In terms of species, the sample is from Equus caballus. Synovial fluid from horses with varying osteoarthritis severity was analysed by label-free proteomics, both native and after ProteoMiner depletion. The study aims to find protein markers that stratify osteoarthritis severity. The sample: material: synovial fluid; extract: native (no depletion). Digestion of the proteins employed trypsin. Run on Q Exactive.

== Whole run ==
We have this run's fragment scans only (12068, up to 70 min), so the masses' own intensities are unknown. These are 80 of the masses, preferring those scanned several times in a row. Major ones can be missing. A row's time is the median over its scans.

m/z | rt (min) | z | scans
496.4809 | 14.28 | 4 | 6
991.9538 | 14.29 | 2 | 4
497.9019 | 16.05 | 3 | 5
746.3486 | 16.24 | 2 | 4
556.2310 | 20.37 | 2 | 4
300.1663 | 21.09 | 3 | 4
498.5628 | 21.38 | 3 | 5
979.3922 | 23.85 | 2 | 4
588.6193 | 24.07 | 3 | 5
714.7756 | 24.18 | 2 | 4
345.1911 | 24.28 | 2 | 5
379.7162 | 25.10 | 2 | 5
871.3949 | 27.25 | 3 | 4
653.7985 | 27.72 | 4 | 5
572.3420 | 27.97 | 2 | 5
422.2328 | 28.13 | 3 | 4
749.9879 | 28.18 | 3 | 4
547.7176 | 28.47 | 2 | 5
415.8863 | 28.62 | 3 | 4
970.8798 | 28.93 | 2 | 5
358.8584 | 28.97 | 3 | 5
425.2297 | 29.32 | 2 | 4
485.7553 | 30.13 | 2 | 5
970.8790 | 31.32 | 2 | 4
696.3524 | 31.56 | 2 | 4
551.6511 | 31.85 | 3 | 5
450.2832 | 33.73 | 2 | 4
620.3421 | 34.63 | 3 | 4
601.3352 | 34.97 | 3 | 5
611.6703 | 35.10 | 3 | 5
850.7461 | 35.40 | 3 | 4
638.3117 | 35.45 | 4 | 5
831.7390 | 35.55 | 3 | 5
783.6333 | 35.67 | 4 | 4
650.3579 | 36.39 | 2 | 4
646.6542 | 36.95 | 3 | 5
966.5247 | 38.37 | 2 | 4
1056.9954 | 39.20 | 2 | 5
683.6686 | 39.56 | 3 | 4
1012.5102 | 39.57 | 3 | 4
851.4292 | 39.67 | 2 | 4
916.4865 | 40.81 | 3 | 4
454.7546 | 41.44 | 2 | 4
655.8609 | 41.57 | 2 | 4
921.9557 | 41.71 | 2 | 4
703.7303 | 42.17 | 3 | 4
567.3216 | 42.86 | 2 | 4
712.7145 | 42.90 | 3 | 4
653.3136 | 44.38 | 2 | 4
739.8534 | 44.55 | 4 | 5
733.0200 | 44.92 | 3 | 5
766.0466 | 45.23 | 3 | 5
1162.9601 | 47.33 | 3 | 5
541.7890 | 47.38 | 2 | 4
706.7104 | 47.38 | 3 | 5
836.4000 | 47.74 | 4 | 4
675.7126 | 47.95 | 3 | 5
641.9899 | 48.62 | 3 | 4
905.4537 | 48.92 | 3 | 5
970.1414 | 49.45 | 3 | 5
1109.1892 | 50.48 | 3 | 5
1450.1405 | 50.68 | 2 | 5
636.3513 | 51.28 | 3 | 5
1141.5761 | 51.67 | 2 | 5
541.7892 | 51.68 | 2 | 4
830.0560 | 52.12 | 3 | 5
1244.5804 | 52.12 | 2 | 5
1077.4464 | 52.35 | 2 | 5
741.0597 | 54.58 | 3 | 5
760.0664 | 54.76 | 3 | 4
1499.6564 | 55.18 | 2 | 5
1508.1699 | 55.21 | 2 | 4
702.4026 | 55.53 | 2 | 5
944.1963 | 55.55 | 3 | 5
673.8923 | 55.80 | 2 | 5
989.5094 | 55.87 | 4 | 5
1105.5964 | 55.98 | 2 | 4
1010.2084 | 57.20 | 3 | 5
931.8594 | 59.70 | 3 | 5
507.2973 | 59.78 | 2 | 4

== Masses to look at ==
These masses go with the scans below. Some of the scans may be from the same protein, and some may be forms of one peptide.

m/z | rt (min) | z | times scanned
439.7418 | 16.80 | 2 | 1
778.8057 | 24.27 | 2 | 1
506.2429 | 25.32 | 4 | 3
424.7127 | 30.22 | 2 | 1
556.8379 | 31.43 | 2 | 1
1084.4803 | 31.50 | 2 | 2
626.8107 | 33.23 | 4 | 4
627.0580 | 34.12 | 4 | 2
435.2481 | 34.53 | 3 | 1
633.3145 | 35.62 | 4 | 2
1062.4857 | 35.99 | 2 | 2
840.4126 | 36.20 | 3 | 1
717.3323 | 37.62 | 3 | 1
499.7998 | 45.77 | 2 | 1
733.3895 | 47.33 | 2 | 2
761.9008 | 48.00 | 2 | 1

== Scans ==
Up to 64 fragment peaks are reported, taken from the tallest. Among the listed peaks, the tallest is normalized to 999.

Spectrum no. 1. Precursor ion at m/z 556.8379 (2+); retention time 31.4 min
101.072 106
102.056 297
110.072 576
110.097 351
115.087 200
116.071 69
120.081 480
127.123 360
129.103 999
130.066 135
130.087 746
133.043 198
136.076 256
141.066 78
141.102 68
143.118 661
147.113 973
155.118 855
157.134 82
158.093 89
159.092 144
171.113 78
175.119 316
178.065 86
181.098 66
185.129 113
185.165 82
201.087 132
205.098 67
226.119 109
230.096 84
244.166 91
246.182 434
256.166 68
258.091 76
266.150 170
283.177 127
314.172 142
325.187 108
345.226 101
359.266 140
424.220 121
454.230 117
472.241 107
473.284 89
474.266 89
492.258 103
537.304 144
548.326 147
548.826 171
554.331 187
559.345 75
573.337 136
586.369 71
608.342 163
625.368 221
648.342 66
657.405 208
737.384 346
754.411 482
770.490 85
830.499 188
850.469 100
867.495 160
Match: [+26.0157]-KQSALAELVK, probability 75%
Protein: Albumin (ALB, P35747), if the peptide is right
Peak assignments:
m/z 101.072: immonium Q
m/z 102.056: immonium E
m/z 127.123: a1
m/z 129.103: y1-H2O
m/z 130.087: y1-NH3
m/z 147.113: y1
m/z 155.118: b1
m/z 157.134: internal AL-CO
m/z 185.129: internal AL
m/z 201.087: internal AE
m/z 246.182: y2
m/z 256.166: internal ALA
m/z 266.150: b2-NH3
m/z 283.177: b2
m/z 314.172: internal LAE
m/z 359.266: y3
m/z 424.220: b4-NH3
m/z 537.304: b5-NH3
m/z 548.326: precursor-NH3^2
m/z 548.826: precursor-NH3^2+i
m/z 554.331: b5
m/z 559.345: y5
m/z 608.342: b6-NH3
m/z 625.368: b6
m/z 737.384: b7-NH3
m/z 754.411: b7
m/z 830.499: y8
m/z 850.469: b8-NH3
m/z 867.495: b8

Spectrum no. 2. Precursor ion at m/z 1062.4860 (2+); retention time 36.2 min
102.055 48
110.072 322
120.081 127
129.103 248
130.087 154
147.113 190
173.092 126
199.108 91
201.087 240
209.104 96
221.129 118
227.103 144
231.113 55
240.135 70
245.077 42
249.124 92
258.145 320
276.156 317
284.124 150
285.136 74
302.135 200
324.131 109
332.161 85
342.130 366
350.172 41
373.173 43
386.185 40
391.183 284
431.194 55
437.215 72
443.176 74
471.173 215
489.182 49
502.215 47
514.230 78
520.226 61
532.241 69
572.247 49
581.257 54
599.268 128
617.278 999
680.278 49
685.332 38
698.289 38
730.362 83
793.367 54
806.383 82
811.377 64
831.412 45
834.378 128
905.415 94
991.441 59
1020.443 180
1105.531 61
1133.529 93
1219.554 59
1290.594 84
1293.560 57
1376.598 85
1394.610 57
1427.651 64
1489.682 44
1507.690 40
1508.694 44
Match: AETFTFHADIC[+57.0215]TLPEDEK, probability 99%
Protein: Albumin (ALB, P35747)
Peak assignments:
m/z 102.055: immonium E
m/z 110.072: immonium H
m/z 120.081: immonium F
m/z 129.103: y1-H2O
m/z 130.087: y1-NH3
m/z 147.113: y1
m/z 173.092: a2
m/z 199.108: internal PE-CO
m/z 201.087: b2
m/z 209.104: internal HA
m/z 221.129: internal TF-CO
m/z 227.103: internal PE
m/z 231.113: internal TF-H2O
m/z 245.077: internal ED
m/z 249.124: internal TF
m/z 258.145: y2-H2O
m/z 276.156: y2
m/z 284.124: b3-H2O
m/z 285.136: internal FH
m/z 302.135: b3
m/z 324.131: internal HAD
m/z 332.161: internal TFT-H2O
m/z 342.130: internal PED
m/z 350.172: internal TFT
m/z 373.173: y3-H2O
m/z 386.185: internal TFH
m/z 391.183: y3
m/z 431.194: b4-H2O
m/z 437.215: internal HADI
m/z 471.173: internal PEDE
m/z 502.215: y4-H2O
m/z 520.226: y4
m/z 532.241: b5-H2O
m/z 599.268: y5-H2O
m/z 617.278: y5
m/z 730.362: y6
m/z 806.383: a7
m/z 831.412: y7
m/z 834.378: b7
m/z 905.415: b8
m/z 991.441: y8
m/z 1020.443: b9
m/z 1105.531: a10
m/z 1133.529: b10
m/z 1219.554: y10
m/z 1290.594: y11
m/z 1293.560: b11
m/z 1376.598: b12-H2O
m/z 1394.610: b12
m/z 1427.651: y12
m/z 1489.682: b13-H2O
m/z 1507.690: b13
m/z 1508.694: b13+i

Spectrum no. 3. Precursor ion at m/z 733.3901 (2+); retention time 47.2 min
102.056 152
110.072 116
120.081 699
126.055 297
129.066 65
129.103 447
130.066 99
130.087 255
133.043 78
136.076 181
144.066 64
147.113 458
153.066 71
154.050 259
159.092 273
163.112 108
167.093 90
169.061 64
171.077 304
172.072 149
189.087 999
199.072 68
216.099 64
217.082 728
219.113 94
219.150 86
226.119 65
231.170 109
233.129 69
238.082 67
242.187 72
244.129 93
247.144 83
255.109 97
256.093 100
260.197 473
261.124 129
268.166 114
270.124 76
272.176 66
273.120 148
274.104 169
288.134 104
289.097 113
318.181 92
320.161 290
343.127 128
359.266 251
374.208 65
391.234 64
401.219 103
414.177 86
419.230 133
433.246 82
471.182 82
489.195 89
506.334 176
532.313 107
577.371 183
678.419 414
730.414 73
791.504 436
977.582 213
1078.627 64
Match: SEGNTWLTAFVLK, probability 99%
Protein: Alpha-2-macroglobulin (A2M, F6RI47)
Peak assignments:
m/z 102.056: immonium E
m/z 120.081: immonium F
m/z 129.103: y1-H2O
m/z 130.087: y1-NH3
m/z 147.113: y1
m/z 159.092: immonium W
m/z 172.072: internal GN
m/z 189.087: a2
m/z 199.072: b2-H2O
m/z 216.099: internal NT
m/z 217.082: b2
m/z 219.113: internal AF
m/z 219.150: internal FV-CO
m/z 242.187: y2-H2O
m/z 247.144: internal FV
m/z 255.109: internal GNT-H2O
m/z 256.093: b3-H2O
m/z 260.197: y2
m/z 270.124: internal TW-H2O
m/z 273.120: internal GNT
m/z 274.104: b3
m/z 288.134: internal TW
m/z 318.181: internal AFV
m/z 320.161: internal TAF
m/z 359.266: y3
m/z 401.219: internal TWL
m/z 419.230: internal TAFV
m/z 433.246: internal LTAF
m/z 471.182: b5-H2O
m/z 489.195: b5
m/z 506.334: y4
m/z 577.371: y5
m/z 678.419: y6
m/z 791.504: y7
m/z 977.582: y8
m/z 1078.627: y9

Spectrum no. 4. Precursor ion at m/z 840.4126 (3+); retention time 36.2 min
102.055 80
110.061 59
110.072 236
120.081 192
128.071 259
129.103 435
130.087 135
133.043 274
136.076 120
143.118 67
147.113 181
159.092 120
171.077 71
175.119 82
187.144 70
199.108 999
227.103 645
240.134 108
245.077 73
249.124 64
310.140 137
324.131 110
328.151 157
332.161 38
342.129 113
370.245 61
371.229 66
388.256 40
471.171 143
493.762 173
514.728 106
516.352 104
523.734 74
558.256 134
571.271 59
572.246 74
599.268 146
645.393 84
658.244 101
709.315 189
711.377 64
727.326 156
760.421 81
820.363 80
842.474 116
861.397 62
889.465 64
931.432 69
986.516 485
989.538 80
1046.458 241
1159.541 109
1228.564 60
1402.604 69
Match: [+26.0157]-AETFTFHADIC[+57.0215]TLPEDEKQIK, probability 85%
Protein: Albumin (ALB, P35747)
Peak assignments:
m/z 102.055: immonium E
m/z 110.072: immonium H
m/z 120.081: immonium F
m/z 129.103: y1-H2O
m/z 130.087: y1-NH3
m/z 133.043: immonium C(cam)
m/z 147.113: y1
m/z 199.108: a2
m/z 227.103: b2
m/z 245.077: internal ED
m/z 249.124: internal TF
m/z 310.140: b3-H2O
m/z 324.131: internal HAD
m/z 328.151: b3
m/z 342.129: internal PED
m/z 370.245: y3-H2O
m/z 371.229: y3-NH3
m/z 388.256: y3
m/z 471.171: internal PEDE
m/z 493.762: y8^2
m/z 514.728: b9-H2O^2
m/z 516.352: y4
m/z 523.734: b9^2
m/z 558.256: b5-H2O
m/z 571.271: b10-H2O^2
m/z 599.268: internal PEDEK
m/z 645.393: y5
m/z 727.326: internal PEDEKQ
m/z 760.421: y6
m/z 889.465: y7
m/z 931.432: b8
m/z 986.516: y8
m/z 1046.458: b9
m/z 1159.541: b10
m/z 1402.604: b12-H2O

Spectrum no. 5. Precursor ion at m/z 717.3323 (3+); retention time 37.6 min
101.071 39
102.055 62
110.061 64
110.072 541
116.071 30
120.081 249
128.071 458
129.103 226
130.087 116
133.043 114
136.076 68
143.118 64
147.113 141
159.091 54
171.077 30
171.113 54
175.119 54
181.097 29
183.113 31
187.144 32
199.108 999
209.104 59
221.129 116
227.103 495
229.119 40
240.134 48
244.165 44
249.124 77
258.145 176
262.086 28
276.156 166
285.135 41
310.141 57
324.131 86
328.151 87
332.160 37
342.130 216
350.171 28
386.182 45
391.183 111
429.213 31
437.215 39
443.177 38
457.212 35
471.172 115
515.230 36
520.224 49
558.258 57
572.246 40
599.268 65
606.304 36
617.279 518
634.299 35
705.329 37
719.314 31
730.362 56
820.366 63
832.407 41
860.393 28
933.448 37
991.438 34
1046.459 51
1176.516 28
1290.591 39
Compared with scan 2, this peptide measures about 26.02 Da heavier. Shared peaks include scan 2's y1, y2, y3, y4, y5, y6, y8 and y11. Shifted by that mass: scan 2's b2 to 227.103, b3 to 328.151, b7 to 860.393, b9 to 1046.459.
Match: [+26.0157]-AETFTFHADIC[+57.0215]TLPEDEK, probability 90%
Protein: Albumin (ALB, P35747)
Peak assignments:
m/z 102.055: immonium E
m/z 110.072: immonium H
m/z 120.081: immonium F
m/z 129.103: y1-H2O
m/z 130.087: y1-NH3
m/z 133.043: immonium C(cam)
m/z 147.113: y1
m/z 199.108: a2
m/z 209.104: internal HA
m/z 221.129: internal TF-CO
m/z 227.103: b2
m/z 229.119: internal DI
m/z 249.124: internal TF
m/z 258.145: y2-H2O
m/z 262.086: internal C[+57.0215]T
m/z 276.156: y2
m/z 285.135: internal FH
m/z 310.141: b3-H2O
m/z 324.131: internal HAD
m/z 328.151: b3
m/z 332.160: internal TFT-H2O
m/z 342.130: internal PED
m/z 350.171: internal TFT
m/z 386.182: internal TFH
m/z 391.183: y3
m/z 437.215: internal HADI
m/z 457.212: b4-H2O
m/z 471.172: internal PEDE
m/z 520.224: y4
m/z 558.258: b5-H2O
m/z 599.268: y5-H2O
m/z 617.279: y5
m/z 705.329: b6-H2O
m/z 730.362: y6
m/z 860.393: b7
m/z 991.438: y8
m/z 1046.459: b9
m/z 1290.591: y11

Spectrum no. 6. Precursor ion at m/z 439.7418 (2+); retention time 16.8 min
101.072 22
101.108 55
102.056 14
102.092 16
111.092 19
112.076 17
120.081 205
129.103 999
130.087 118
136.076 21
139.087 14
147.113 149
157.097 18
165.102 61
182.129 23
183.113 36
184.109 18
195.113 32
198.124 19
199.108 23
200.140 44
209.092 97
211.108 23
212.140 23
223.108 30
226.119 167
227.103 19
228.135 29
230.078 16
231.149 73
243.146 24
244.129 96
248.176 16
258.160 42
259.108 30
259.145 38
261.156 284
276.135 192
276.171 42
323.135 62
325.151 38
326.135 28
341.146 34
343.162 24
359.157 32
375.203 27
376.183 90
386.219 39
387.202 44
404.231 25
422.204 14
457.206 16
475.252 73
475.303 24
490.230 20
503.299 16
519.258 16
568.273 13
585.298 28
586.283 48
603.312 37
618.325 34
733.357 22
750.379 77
Match: KFQVDNK, probability 99%
Protein: Alpha-2-macroglobulin (A2M, F6RI47)
Peak assignments:
m/z 101.072: immonium Q
m/z 101.108: a1
m/z 120.081: immonium F
m/z 129.103: y1-H2O
m/z 130.087: y1-NH3
m/z 147.113: y1
m/z 200.140: internal QV-CO
m/z 228.135: internal QV
m/z 230.078: internal DN
m/z 243.146: b4-H2O^2
m/z 244.129: y2-NH3
m/z 248.176: a2
m/z 258.160: b2-H2O
m/z 259.145: b2-NH3
m/z 261.156: y2
m/z 276.135: internal FQ
m/z 276.171: b2
m/z 343.162: internal QVD
m/z 359.157: y3-NH3
m/z 375.203: internal FQV
m/z 376.183: y3
m/z 386.219: b3-H2O
m/z 387.202: b3-NH3
m/z 404.231: b3
m/z 457.206: internal QVDN
m/z 475.252: y4
m/z 475.303: a4
m/z 490.230: internal FQVD
m/z 503.299: b4
m/z 585.298: y5-H2O
m/z 586.283: y5-NH3
m/z 603.312: y5
m/z 618.325: b5
m/z 733.357: y6-NH3
m/z 750.379: y6

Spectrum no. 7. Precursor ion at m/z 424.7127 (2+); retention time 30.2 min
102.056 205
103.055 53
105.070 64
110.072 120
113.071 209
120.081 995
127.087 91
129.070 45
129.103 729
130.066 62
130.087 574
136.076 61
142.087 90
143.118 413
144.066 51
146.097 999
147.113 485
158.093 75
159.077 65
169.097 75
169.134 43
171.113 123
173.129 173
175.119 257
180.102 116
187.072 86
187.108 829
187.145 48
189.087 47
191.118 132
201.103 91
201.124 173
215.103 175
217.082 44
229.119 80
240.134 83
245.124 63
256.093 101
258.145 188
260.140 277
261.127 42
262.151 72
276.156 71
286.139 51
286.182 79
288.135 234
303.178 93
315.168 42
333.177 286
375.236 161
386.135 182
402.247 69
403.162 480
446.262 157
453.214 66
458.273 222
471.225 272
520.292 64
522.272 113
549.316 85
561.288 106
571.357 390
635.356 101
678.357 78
Match: [+26.0157]-FNDLGEK, probability 90%
Protein: Albumin (ALB, P35747)
Peak assignments:
m/z 102.056: immonium E
m/z 120.081: immonium F
m/z 129.103: y1-H2O
m/z 130.087: y1-NH3
m/z 143.118: internal LG-CO
m/z 146.097: a1
m/z 147.113: y1
m/z 159.077: internal GE-CO
m/z 171.113: internal LG
m/z 187.072: internal GE
m/z 201.124: internal DL-CO
m/z 229.119: internal DL
m/z 258.145: y2-H2O
m/z 260.140: a2
m/z 276.156: y2
m/z 286.139: internal DLG
m/z 288.135: b2
m/z 315.168: y3-H2O
m/z 333.177: y3
m/z 386.135: b3-NH3
m/z 403.162: b3
m/z 446.262: y4
m/z 561.288: y5

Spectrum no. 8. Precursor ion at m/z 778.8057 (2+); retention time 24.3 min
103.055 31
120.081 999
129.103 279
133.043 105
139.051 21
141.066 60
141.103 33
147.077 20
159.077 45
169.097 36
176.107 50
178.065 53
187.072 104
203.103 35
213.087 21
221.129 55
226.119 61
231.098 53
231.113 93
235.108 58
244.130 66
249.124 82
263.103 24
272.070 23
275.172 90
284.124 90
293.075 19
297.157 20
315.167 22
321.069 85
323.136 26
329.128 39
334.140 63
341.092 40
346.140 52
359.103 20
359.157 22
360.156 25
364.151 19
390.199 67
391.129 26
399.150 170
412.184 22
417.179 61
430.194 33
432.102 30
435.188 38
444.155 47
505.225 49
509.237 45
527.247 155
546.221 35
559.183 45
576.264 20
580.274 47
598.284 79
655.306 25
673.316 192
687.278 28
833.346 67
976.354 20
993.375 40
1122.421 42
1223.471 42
Match: ADFTEC[+57.0215]C[+57.0215]PADDKAG, probability 99%
Protein: a variant or close relative of Albumin (ALB, P35747)
Peak assignments:
m/z 120.081: immonium F
m/z 133.043: immonium C(cam)
m/z 141.103: internal PA-CO
m/z 147.077: y2
m/z 159.077: a2
m/z 169.097: internal PA
m/z 187.072: b2
m/z 203.103: internal TE-CO
m/z 213.087: internal TE-H2O
m/z 221.129: internal FT-CO
m/z 231.098: internal TE
m/z 231.113: internal FT-H2O
m/z 235.108: internal DF-CO
m/z 244.130: internal DK
m/z 249.124: internal FT
m/z 263.103: internal DF
m/z 275.172: y3
m/z 284.124: internal PAD
m/z 293.075: internal C[+57.0215]C[+57.0215]-CO
m/z 315.167: internal DKA
m/z 321.069: internal C[+57.0215]C[+57.0215]
m/z 329.128: internal C[+57.0215]PA
m/z 334.140: b3
m/z 346.140: internal DFT-H2O
m/z 359.157: internal DDK
m/z 364.151: internal DFT
m/z 390.199: y4
m/z 391.129: internal TEC[+57.0215]
m/z 399.150: internal PADD
m/z 417.179: y8^2
m/z 430.194: internal ADDK
m/z 435.188: b4
m/z 444.155: internal C[+57.0215]PAD
m/z 505.225: y5
m/z 527.247: internal PADDK
m/z 546.221: b5-H2O
m/z 576.264: y6
m/z 598.284: internal PADDKA
m/z 655.306: y7-H2O
m/z 673.316: y7
m/z 833.346: y8
m/z 976.354: y9-NH3
m/z 993.375: y9
m/z 1122.421: y10
m/z 1223.471: y11

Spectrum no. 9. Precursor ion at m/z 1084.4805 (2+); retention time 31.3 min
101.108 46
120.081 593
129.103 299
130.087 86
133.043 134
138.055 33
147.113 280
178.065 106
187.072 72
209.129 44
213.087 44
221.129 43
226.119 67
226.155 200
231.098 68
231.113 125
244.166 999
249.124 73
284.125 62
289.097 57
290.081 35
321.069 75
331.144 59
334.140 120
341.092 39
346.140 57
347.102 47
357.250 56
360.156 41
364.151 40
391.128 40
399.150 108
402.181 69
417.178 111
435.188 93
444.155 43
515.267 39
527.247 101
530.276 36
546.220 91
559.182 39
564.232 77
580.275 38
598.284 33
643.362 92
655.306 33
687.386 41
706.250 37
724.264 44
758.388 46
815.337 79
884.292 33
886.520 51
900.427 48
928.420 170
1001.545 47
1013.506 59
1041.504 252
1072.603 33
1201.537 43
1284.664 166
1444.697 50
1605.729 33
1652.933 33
Compared with scan 8, this peptide measures about 611.35 Da heavier. Recurring here: that scan's b2, b3 and b4. Shifted by that mass: scan 8's y3 to 886.520 (y8 here), y4 to 1001.545 (y9 here), y7 to 1284.664 (y12 here), y8 to 1444.697 (y13 here).
Match: ADFTEC[+57.0215]C[+57.0215]PADDKAGC[+57.0215]LIPK, probability 99%
Protein: a variant or close relative of Albumin (ALB, P35747)
Peak assignments:
m/z 101.108: immonium K
m/z 120.081: immonium F
m/z 129.103: y1-H2O
m/z 130.087: y1-NH3
m/z 133.043: immonium C(cam)
m/z 147.113: y1
m/z 187.072: b2
m/z 213.087: internal TE-H2O
m/z 221.129: internal FT-CO
m/z 226.155: y2-H2O
m/z 231.098: internal TE
m/z 231.113: internal FT-H2O
m/z 244.166: y2
m/z 249.124: internal FT
m/z 284.125: internal PAD
m/z 289.097: internal AGC[+57.0215]
m/z 290.081: internal EC[+57.0215]
m/z 321.069: internal C[+57.0215]C[+57.0215]
m/z 331.144: internal GC[+57.0215]L
m/z 334.140: b3
m/z 346.140: internal DFT-H2O
m/z 357.250: y3
m/z 364.151: internal DFT
m/z 391.128: internal TEC[+57.0215]
m/z 399.150: internal PADD
m/z 402.181: internal AGC[+57.0215]L
m/z 417.178: b4-H2O
m/z 435.188: b4
m/z 444.155: internal C[+57.0215]PAD
m/z 527.247: internal PADDK
m/z 546.220: b5-H2O
m/z 564.232: b5
m/z 598.284: internal PADDKA
m/z 687.386: y6
m/z 706.250: b6-H2O
m/z 724.264: b6
m/z 884.292: b7
m/z 886.520: y8
m/z 1001.545: y9
m/z 1284.664: y12
m/z 1444.697: y13

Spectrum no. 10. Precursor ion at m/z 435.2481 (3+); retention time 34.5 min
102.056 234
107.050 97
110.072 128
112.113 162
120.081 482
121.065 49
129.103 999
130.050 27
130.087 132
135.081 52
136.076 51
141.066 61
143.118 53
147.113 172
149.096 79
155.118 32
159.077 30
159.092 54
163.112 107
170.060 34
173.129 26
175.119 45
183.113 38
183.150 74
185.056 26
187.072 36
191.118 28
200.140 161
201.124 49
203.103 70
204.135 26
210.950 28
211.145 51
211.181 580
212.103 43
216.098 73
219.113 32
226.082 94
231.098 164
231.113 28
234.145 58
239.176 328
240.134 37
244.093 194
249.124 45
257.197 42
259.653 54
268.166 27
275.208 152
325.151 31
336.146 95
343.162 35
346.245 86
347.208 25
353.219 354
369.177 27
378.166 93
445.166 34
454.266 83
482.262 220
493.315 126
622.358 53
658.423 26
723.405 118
Match: [+26.0157]-LVNEVTEFAKK, probability 90%
Protein: Albumin (ALB, P35747)
Peak assignments:
m/z 102.056: immonium E
m/z 112.113: a1
m/z 120.081: immonium F
m/z 129.103: y1-H2O
m/z 130.087: y1-NH3
m/z 147.113: y1
m/z 173.129: internal VT-CO
m/z 183.113: internal VT-H2O
m/z 191.118: internal FA-CO
m/z 200.140: internal AK
m/z 201.124: internal VT
m/z 203.103: internal TE-CO
m/z 211.181: a2
m/z 216.098: internal NE-CO
m/z 219.113: internal FA
m/z 226.082: internal NE-H2O
m/z 231.098: internal TE
m/z 239.176: b2
m/z 244.093: internal NE
m/z 257.197: y2-H2O
m/z 275.208: y2
m/z 325.151: internal VNE-H2O
m/z 343.162: internal VNE
m/z 346.245: y3
m/z 347.208: internal FAK
m/z 353.219: b3
m/z 378.166: internal TEF
m/z 454.266: a4
m/z 482.262: b4
m/z 493.315: y4
m/z 622.358: y5
m/z 723.405: y6

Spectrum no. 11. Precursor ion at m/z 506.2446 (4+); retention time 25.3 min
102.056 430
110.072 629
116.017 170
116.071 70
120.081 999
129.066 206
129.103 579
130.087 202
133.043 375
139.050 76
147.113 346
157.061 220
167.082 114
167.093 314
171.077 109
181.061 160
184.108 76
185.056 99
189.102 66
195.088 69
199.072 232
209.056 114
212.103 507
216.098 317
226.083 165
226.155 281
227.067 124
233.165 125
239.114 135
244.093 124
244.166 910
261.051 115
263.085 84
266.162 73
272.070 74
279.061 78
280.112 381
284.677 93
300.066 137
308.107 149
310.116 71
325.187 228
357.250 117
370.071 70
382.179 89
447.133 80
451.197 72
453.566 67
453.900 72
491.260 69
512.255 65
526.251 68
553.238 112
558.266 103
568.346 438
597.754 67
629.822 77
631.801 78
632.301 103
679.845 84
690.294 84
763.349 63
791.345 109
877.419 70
Match: NEC[+57.0215]FLTHKDDH[+57.0215]PNLPK, probability 15%; NEC[+57.0215]FLTH[+57.0215]KDDHPNLPK, probability 15%; NEC[+57.0215]FLTHK[+57.0215]DDHPNLPK, probability 5%
Too few site-determining ions to place the modification firmly.
Protein: Albumin (ALB, P35747), if the peptide is right
Peak assignments (top candidate):
m/z 102.056: immonium E
m/z 110.072: immonium H
m/z 120.081: immonium F
m/z 129.103: y1-H2O
m/z 130.087: y1-NH3
m/z 133.043: immonium C(cam)
m/z 147.113: y1
m/z 216.098: a2
m/z 226.083: b2-H2O
m/z 226.155: y2-H2O
m/z 227.067: b2-NH3
m/z 244.093: b2
m/z 244.166: y2
m/z 284.677: y5^2
m/z 325.187: internal PNL
m/z 357.250: y3
m/z 453.566: y11^3
m/z 453.900: y11^3+i
m/z 491.260: y12^3
m/z 553.238: internal KDDH[+57.0215]
m/z 568.346: y5
m/z 679.845: y11^2

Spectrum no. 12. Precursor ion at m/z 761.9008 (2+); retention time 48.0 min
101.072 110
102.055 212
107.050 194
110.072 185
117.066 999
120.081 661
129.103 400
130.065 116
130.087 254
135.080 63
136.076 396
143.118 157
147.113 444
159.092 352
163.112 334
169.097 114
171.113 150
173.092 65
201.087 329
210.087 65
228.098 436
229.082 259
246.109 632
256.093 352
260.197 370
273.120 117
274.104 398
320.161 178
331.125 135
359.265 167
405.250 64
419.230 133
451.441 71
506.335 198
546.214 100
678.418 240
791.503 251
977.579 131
Against scan 3, the neutral mass is about 57.02 Da heavier. The peaks in common include that scan's y1, y2, y3, y4, y6, y7 and y8. Shifted by that mass: scan 3's b2 to 274.104, b3 to 331.125, b5 to 546.214.
Match: [+57.0215]-SEGNTWLTAFVLK, probability 70%
Protein: Alpha-2-macroglobulin (A2M, F6RI47), if the peptide is right
Peak assignments:
m/z 102.055: immonium E
m/z 117.066: a1
m/z 120.081: immonium F
m/z 129.103: y1-H2O
m/z 130.087: y1-NH3
m/z 147.113: y1
m/z 159.092: immonium W
m/z 173.092: internal TA
m/z 246.109: a2
m/z 256.093: b2-H2O
m/z 260.197: y2
m/z 273.120: internal GNT
m/z 274.104: b2
m/z 320.161: internal TAF
m/z 331.125: b3
m/z 359.265: y3
m/z 419.230: internal TAFV
m/z 506.335: y4
m/z 546.214: b5
m/z 678.418: y6
m/z 791.503: y7
m/z 977.579: y8

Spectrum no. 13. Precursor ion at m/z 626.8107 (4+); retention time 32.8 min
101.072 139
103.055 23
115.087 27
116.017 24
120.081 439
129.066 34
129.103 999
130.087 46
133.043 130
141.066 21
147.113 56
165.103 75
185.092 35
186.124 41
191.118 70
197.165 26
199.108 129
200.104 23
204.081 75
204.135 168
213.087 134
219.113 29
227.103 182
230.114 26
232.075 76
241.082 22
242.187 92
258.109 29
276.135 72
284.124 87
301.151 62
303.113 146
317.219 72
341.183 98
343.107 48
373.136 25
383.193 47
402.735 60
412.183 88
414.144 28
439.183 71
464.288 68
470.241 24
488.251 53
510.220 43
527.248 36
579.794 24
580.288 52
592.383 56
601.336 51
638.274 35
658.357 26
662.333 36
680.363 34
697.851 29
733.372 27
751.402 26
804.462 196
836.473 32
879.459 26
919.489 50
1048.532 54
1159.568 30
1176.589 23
Match: LKPEPDAQC[+57.0215]AAFQEDPDKFLGK, probability 99%
Protein: Albumin (ALB, P35747)
Peak assignments:
m/z 101.072: immonium Q
m/z 120.081: immonium F
m/z 129.103: y1-H2O
m/z 130.087: y1-NH3
m/z 133.043: immonium C(cam)
m/z 147.113: y1
m/z 186.124: y2-H2O
m/z 204.135: y2
m/z 242.187: b2
m/z 284.124: internal PDA
m/z 303.113: internal C[+57.0215]AA
m/z 317.219: y3
m/z 341.183: internal PDK
m/z 373.136: internal QED
m/z 402.735: y7^2
m/z 412.183: internal PDAQ
m/z 439.183: internal PEPD
m/z 464.288: y4
m/z 488.251: internal PDKF
m/z 510.220: internal PEPDA
m/z 579.794: y10-H2O^2
m/z 580.288: y10-NH3^2
m/z 592.383: y5
m/z 601.336: internal PDKFL
m/z 638.274: internal PEPDAQ
m/z 658.357: internal PDKFLG
m/z 662.333: y11^2
m/z 680.363: b6
m/z 697.851: y12^2
m/z 733.372: y13^2
m/z 751.402: b7
m/z 804.462: y7
m/z 879.459: b8
m/z 919.489: y8
m/z 1048.532: y9
m/z 1159.568: y10-NH3
m/z 1176.589: y10

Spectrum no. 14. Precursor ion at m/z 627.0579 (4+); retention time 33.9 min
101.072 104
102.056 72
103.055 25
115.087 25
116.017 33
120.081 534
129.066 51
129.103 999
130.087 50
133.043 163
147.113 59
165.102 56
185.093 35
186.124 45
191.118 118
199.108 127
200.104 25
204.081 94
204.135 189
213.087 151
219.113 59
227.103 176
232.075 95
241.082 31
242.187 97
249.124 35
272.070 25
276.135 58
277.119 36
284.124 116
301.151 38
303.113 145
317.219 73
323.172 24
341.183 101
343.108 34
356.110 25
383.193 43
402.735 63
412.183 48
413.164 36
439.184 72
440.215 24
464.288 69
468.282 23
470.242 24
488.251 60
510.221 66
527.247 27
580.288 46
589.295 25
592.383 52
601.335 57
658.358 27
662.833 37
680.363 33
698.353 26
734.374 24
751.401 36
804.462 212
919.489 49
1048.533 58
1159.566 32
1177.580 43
Against scan 13, this peptide measures about 0.99 Da heavier. Recurring here: that scan's y2, y3, y4, y5, y7, y7^2, y8 and y9. Shifted by that mass: that scan's y10 to 1177.580.
Match: LKPEPDAQC[+57.0215]AAFQ[+0.9840]EDPDKFLGK, probability 99%
Protein: Albumin (ALB, P35747)
Peak assignments:
m/z 101.072: immonium Q
m/z 102.056: immonium E
m/z 120.081: immonium F
m/z 129.103: y1-H2O
m/z 130.087: y1-NH3
m/z 133.043: immonium C(cam)
m/z 147.113: y1
m/z 186.124: y2-H2O
m/z 204.135: y2
m/z 242.187: b2
m/z 284.124: internal PDA
m/z 303.113: internal C[+57.0215]AA
m/z 317.219: y3
m/z 341.183: internal PDK
m/z 402.735: y7^2
m/z 412.183: internal PDAQ
m/z 413.164: internal EPDA
m/z 439.184: internal PEPD
m/z 464.288: y4
m/z 468.282: b4
m/z 488.251: internal PDKF
m/z 510.221: internal PEPDA
m/z 580.288: y10-H2O^2
m/z 589.295: y10^2
m/z 592.383: y5
m/z 601.335: internal PDKFL
m/z 658.358: internal PDKFLG
m/z 680.363: b6
m/z 734.374: b7-NH3
m/z 751.401: b7
m/z 804.462: y7
m/z 919.489: y8
m/z 1048.533: y9
m/z 1159.566: y10-H2O
m/z 1177.580: y10

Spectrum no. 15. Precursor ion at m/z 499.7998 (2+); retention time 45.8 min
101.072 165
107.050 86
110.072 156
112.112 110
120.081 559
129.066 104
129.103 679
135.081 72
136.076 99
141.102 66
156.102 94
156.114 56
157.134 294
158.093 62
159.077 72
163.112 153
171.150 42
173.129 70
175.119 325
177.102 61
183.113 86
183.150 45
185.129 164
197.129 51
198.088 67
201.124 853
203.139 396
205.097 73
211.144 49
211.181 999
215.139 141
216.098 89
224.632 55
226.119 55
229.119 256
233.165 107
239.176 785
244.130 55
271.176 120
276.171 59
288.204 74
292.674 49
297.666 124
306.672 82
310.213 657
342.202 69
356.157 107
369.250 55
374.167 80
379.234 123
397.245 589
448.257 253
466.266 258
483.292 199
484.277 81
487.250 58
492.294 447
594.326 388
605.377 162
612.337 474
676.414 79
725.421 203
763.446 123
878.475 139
Match: [+26.0157]-LVASSQLALA, probability 90%
Protein: Albumin (ALB, P35747)
Peak assignments:
m/z 101.072: immonium Q
m/z 112.112: a1
m/z 185.129: y2-H2O
m/z 203.139: y2
m/z 211.181: a2
m/z 239.176: b2
m/z 310.213: b3
m/z 369.250: y4-H2O
m/z 374.167: internal ASSQ
m/z 379.234: b4-H2O
m/z 397.245: b4
m/z 466.266: b5-H2O
m/z 484.277: b5
m/z 594.326: b6-H2O
m/z 612.337: b6
m/z 725.421: b7

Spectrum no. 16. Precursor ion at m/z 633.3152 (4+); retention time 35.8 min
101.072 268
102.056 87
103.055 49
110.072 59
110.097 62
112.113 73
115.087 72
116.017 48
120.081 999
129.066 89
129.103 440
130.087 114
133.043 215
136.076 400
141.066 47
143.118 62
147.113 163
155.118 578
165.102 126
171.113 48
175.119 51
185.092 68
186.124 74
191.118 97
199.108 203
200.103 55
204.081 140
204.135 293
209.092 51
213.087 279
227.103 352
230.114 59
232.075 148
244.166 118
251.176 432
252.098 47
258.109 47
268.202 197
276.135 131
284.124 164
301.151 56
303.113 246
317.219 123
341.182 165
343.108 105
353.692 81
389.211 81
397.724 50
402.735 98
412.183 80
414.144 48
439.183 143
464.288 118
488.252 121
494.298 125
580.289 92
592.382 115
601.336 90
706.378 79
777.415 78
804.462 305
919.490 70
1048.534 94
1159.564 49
Against scan 13, the neutral mass is about 26.02 Da heavier. The peaks in common include scan 13's y2, y3, y4, y5, y7, y7^2, y8 and y9. Moved by the same mass: scan 13's b2 to 268.202, b6 to 706.378, b7 to 777.415.
Match: [+26.0157]-LKPEPDAQC[+57.0215]AAFQEDPDKFLGK, probability 85%
Protein: Albumin (ALB, P35747)
Peak assignments:
m/z 101.072: immonium Q
m/z 102.056: immonium E
m/z 112.113: a1
m/z 120.081: immonium F
m/z 129.103: y1-H2O
m/z 130.087: y1-NH3
m/z 133.043: immonium C(cam)
m/z 147.113: y1
m/z 186.124: y2-H2O
m/z 204.135: y2
m/z 251.176: b2-NH3
m/z 268.202: b2
m/z 284.124: internal PDA
m/z 303.113: internal C[+57.0215]AA
m/z 317.219: y3
m/z 341.182: internal PDK
m/z 353.692: b6^2
m/z 389.211: b7^2
m/z 402.735: y7^2
m/z 412.183: internal PDAQ
m/z 439.183: internal PEPD
m/z 464.288: y4
m/z 488.252: internal PDKF
m/z 494.298: b4
m/z 580.289: y10-NH3^2
m/z 592.382: y5
m/z 601.336: internal PDKFL
m/z 706.378: b6
m/z 777.415: b7
m/z 804.462: y7
m/z 919.490: y8
m/z 1048.534: y9
m/z 1159.564: y10-NH3

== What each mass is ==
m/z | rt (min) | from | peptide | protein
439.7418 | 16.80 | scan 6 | KFQVDNK | A2M
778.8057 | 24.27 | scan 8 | ADFTEC[+57.0215]C[+57.0215]PADDKAG | a variant or close relative of ALB
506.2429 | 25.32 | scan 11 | NEC[+57.0215]FLTHKDDH[+57.0215]PNLPK (only a guess) | ALB, if the peptide is right
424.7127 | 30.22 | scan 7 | [+26.0157]-FNDLGEK | ALB
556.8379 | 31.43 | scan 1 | [+26.0157]-KQSALAELVK (uncertain) | ALB, if the peptide is right
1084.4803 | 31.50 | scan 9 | ADFTEC[+57.0215]C[+57.0215]PADDKAGC[+57.0215]LIPK | a variant or close relative of ALB
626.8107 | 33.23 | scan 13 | LKPEPDAQC[+57.0215]AAFQEDPDKFLGK | ALB
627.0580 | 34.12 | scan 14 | LKPEPDAQC[+57.0215]AAFQ[+0.9840]EDPDKFLGK | ALB
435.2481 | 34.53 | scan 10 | [+26.0157]-LVNEVTEFAKK | ALB
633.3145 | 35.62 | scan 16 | [+26.0157]-LKPEPDAQC[+57.0215]AAFQEDPDKFLGK | ALB
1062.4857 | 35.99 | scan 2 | AETFTFHADIC[+57.0215]TLPEDEK | ALB
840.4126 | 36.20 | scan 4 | [+26.0157]-AETFTFHADIC[+57.0215]TLPEDEKQIK | ALB
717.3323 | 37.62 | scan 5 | [+26.0157]-AETFTFHADIC[+57.0215]TLPEDEK | ALB
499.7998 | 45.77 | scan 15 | [+26.0157]-LVASSQLALA | ALB
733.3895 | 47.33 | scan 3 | SEGNTWLTAFVLK | A2M
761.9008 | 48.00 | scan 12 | [+57.0215]-SEGNTWLTAFVLK (uncertain) | A2M, if the peptide is right

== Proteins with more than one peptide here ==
- Scans 2, 4, 5, 7, 8, 9, 10, 13, 14, 15 and 16: 8 peptides of Albumin (ALB, P35747) or of its close relatives. Scans 1 and 11 may belong here too.
- Scans 3 and 6: 2 peptides of Alpha-2-macroglobulin (A2M, F6RI47). These scans cover residues 1038-1050 and 1291-1297 of its 1476 residues. Scan 12 may belong here too.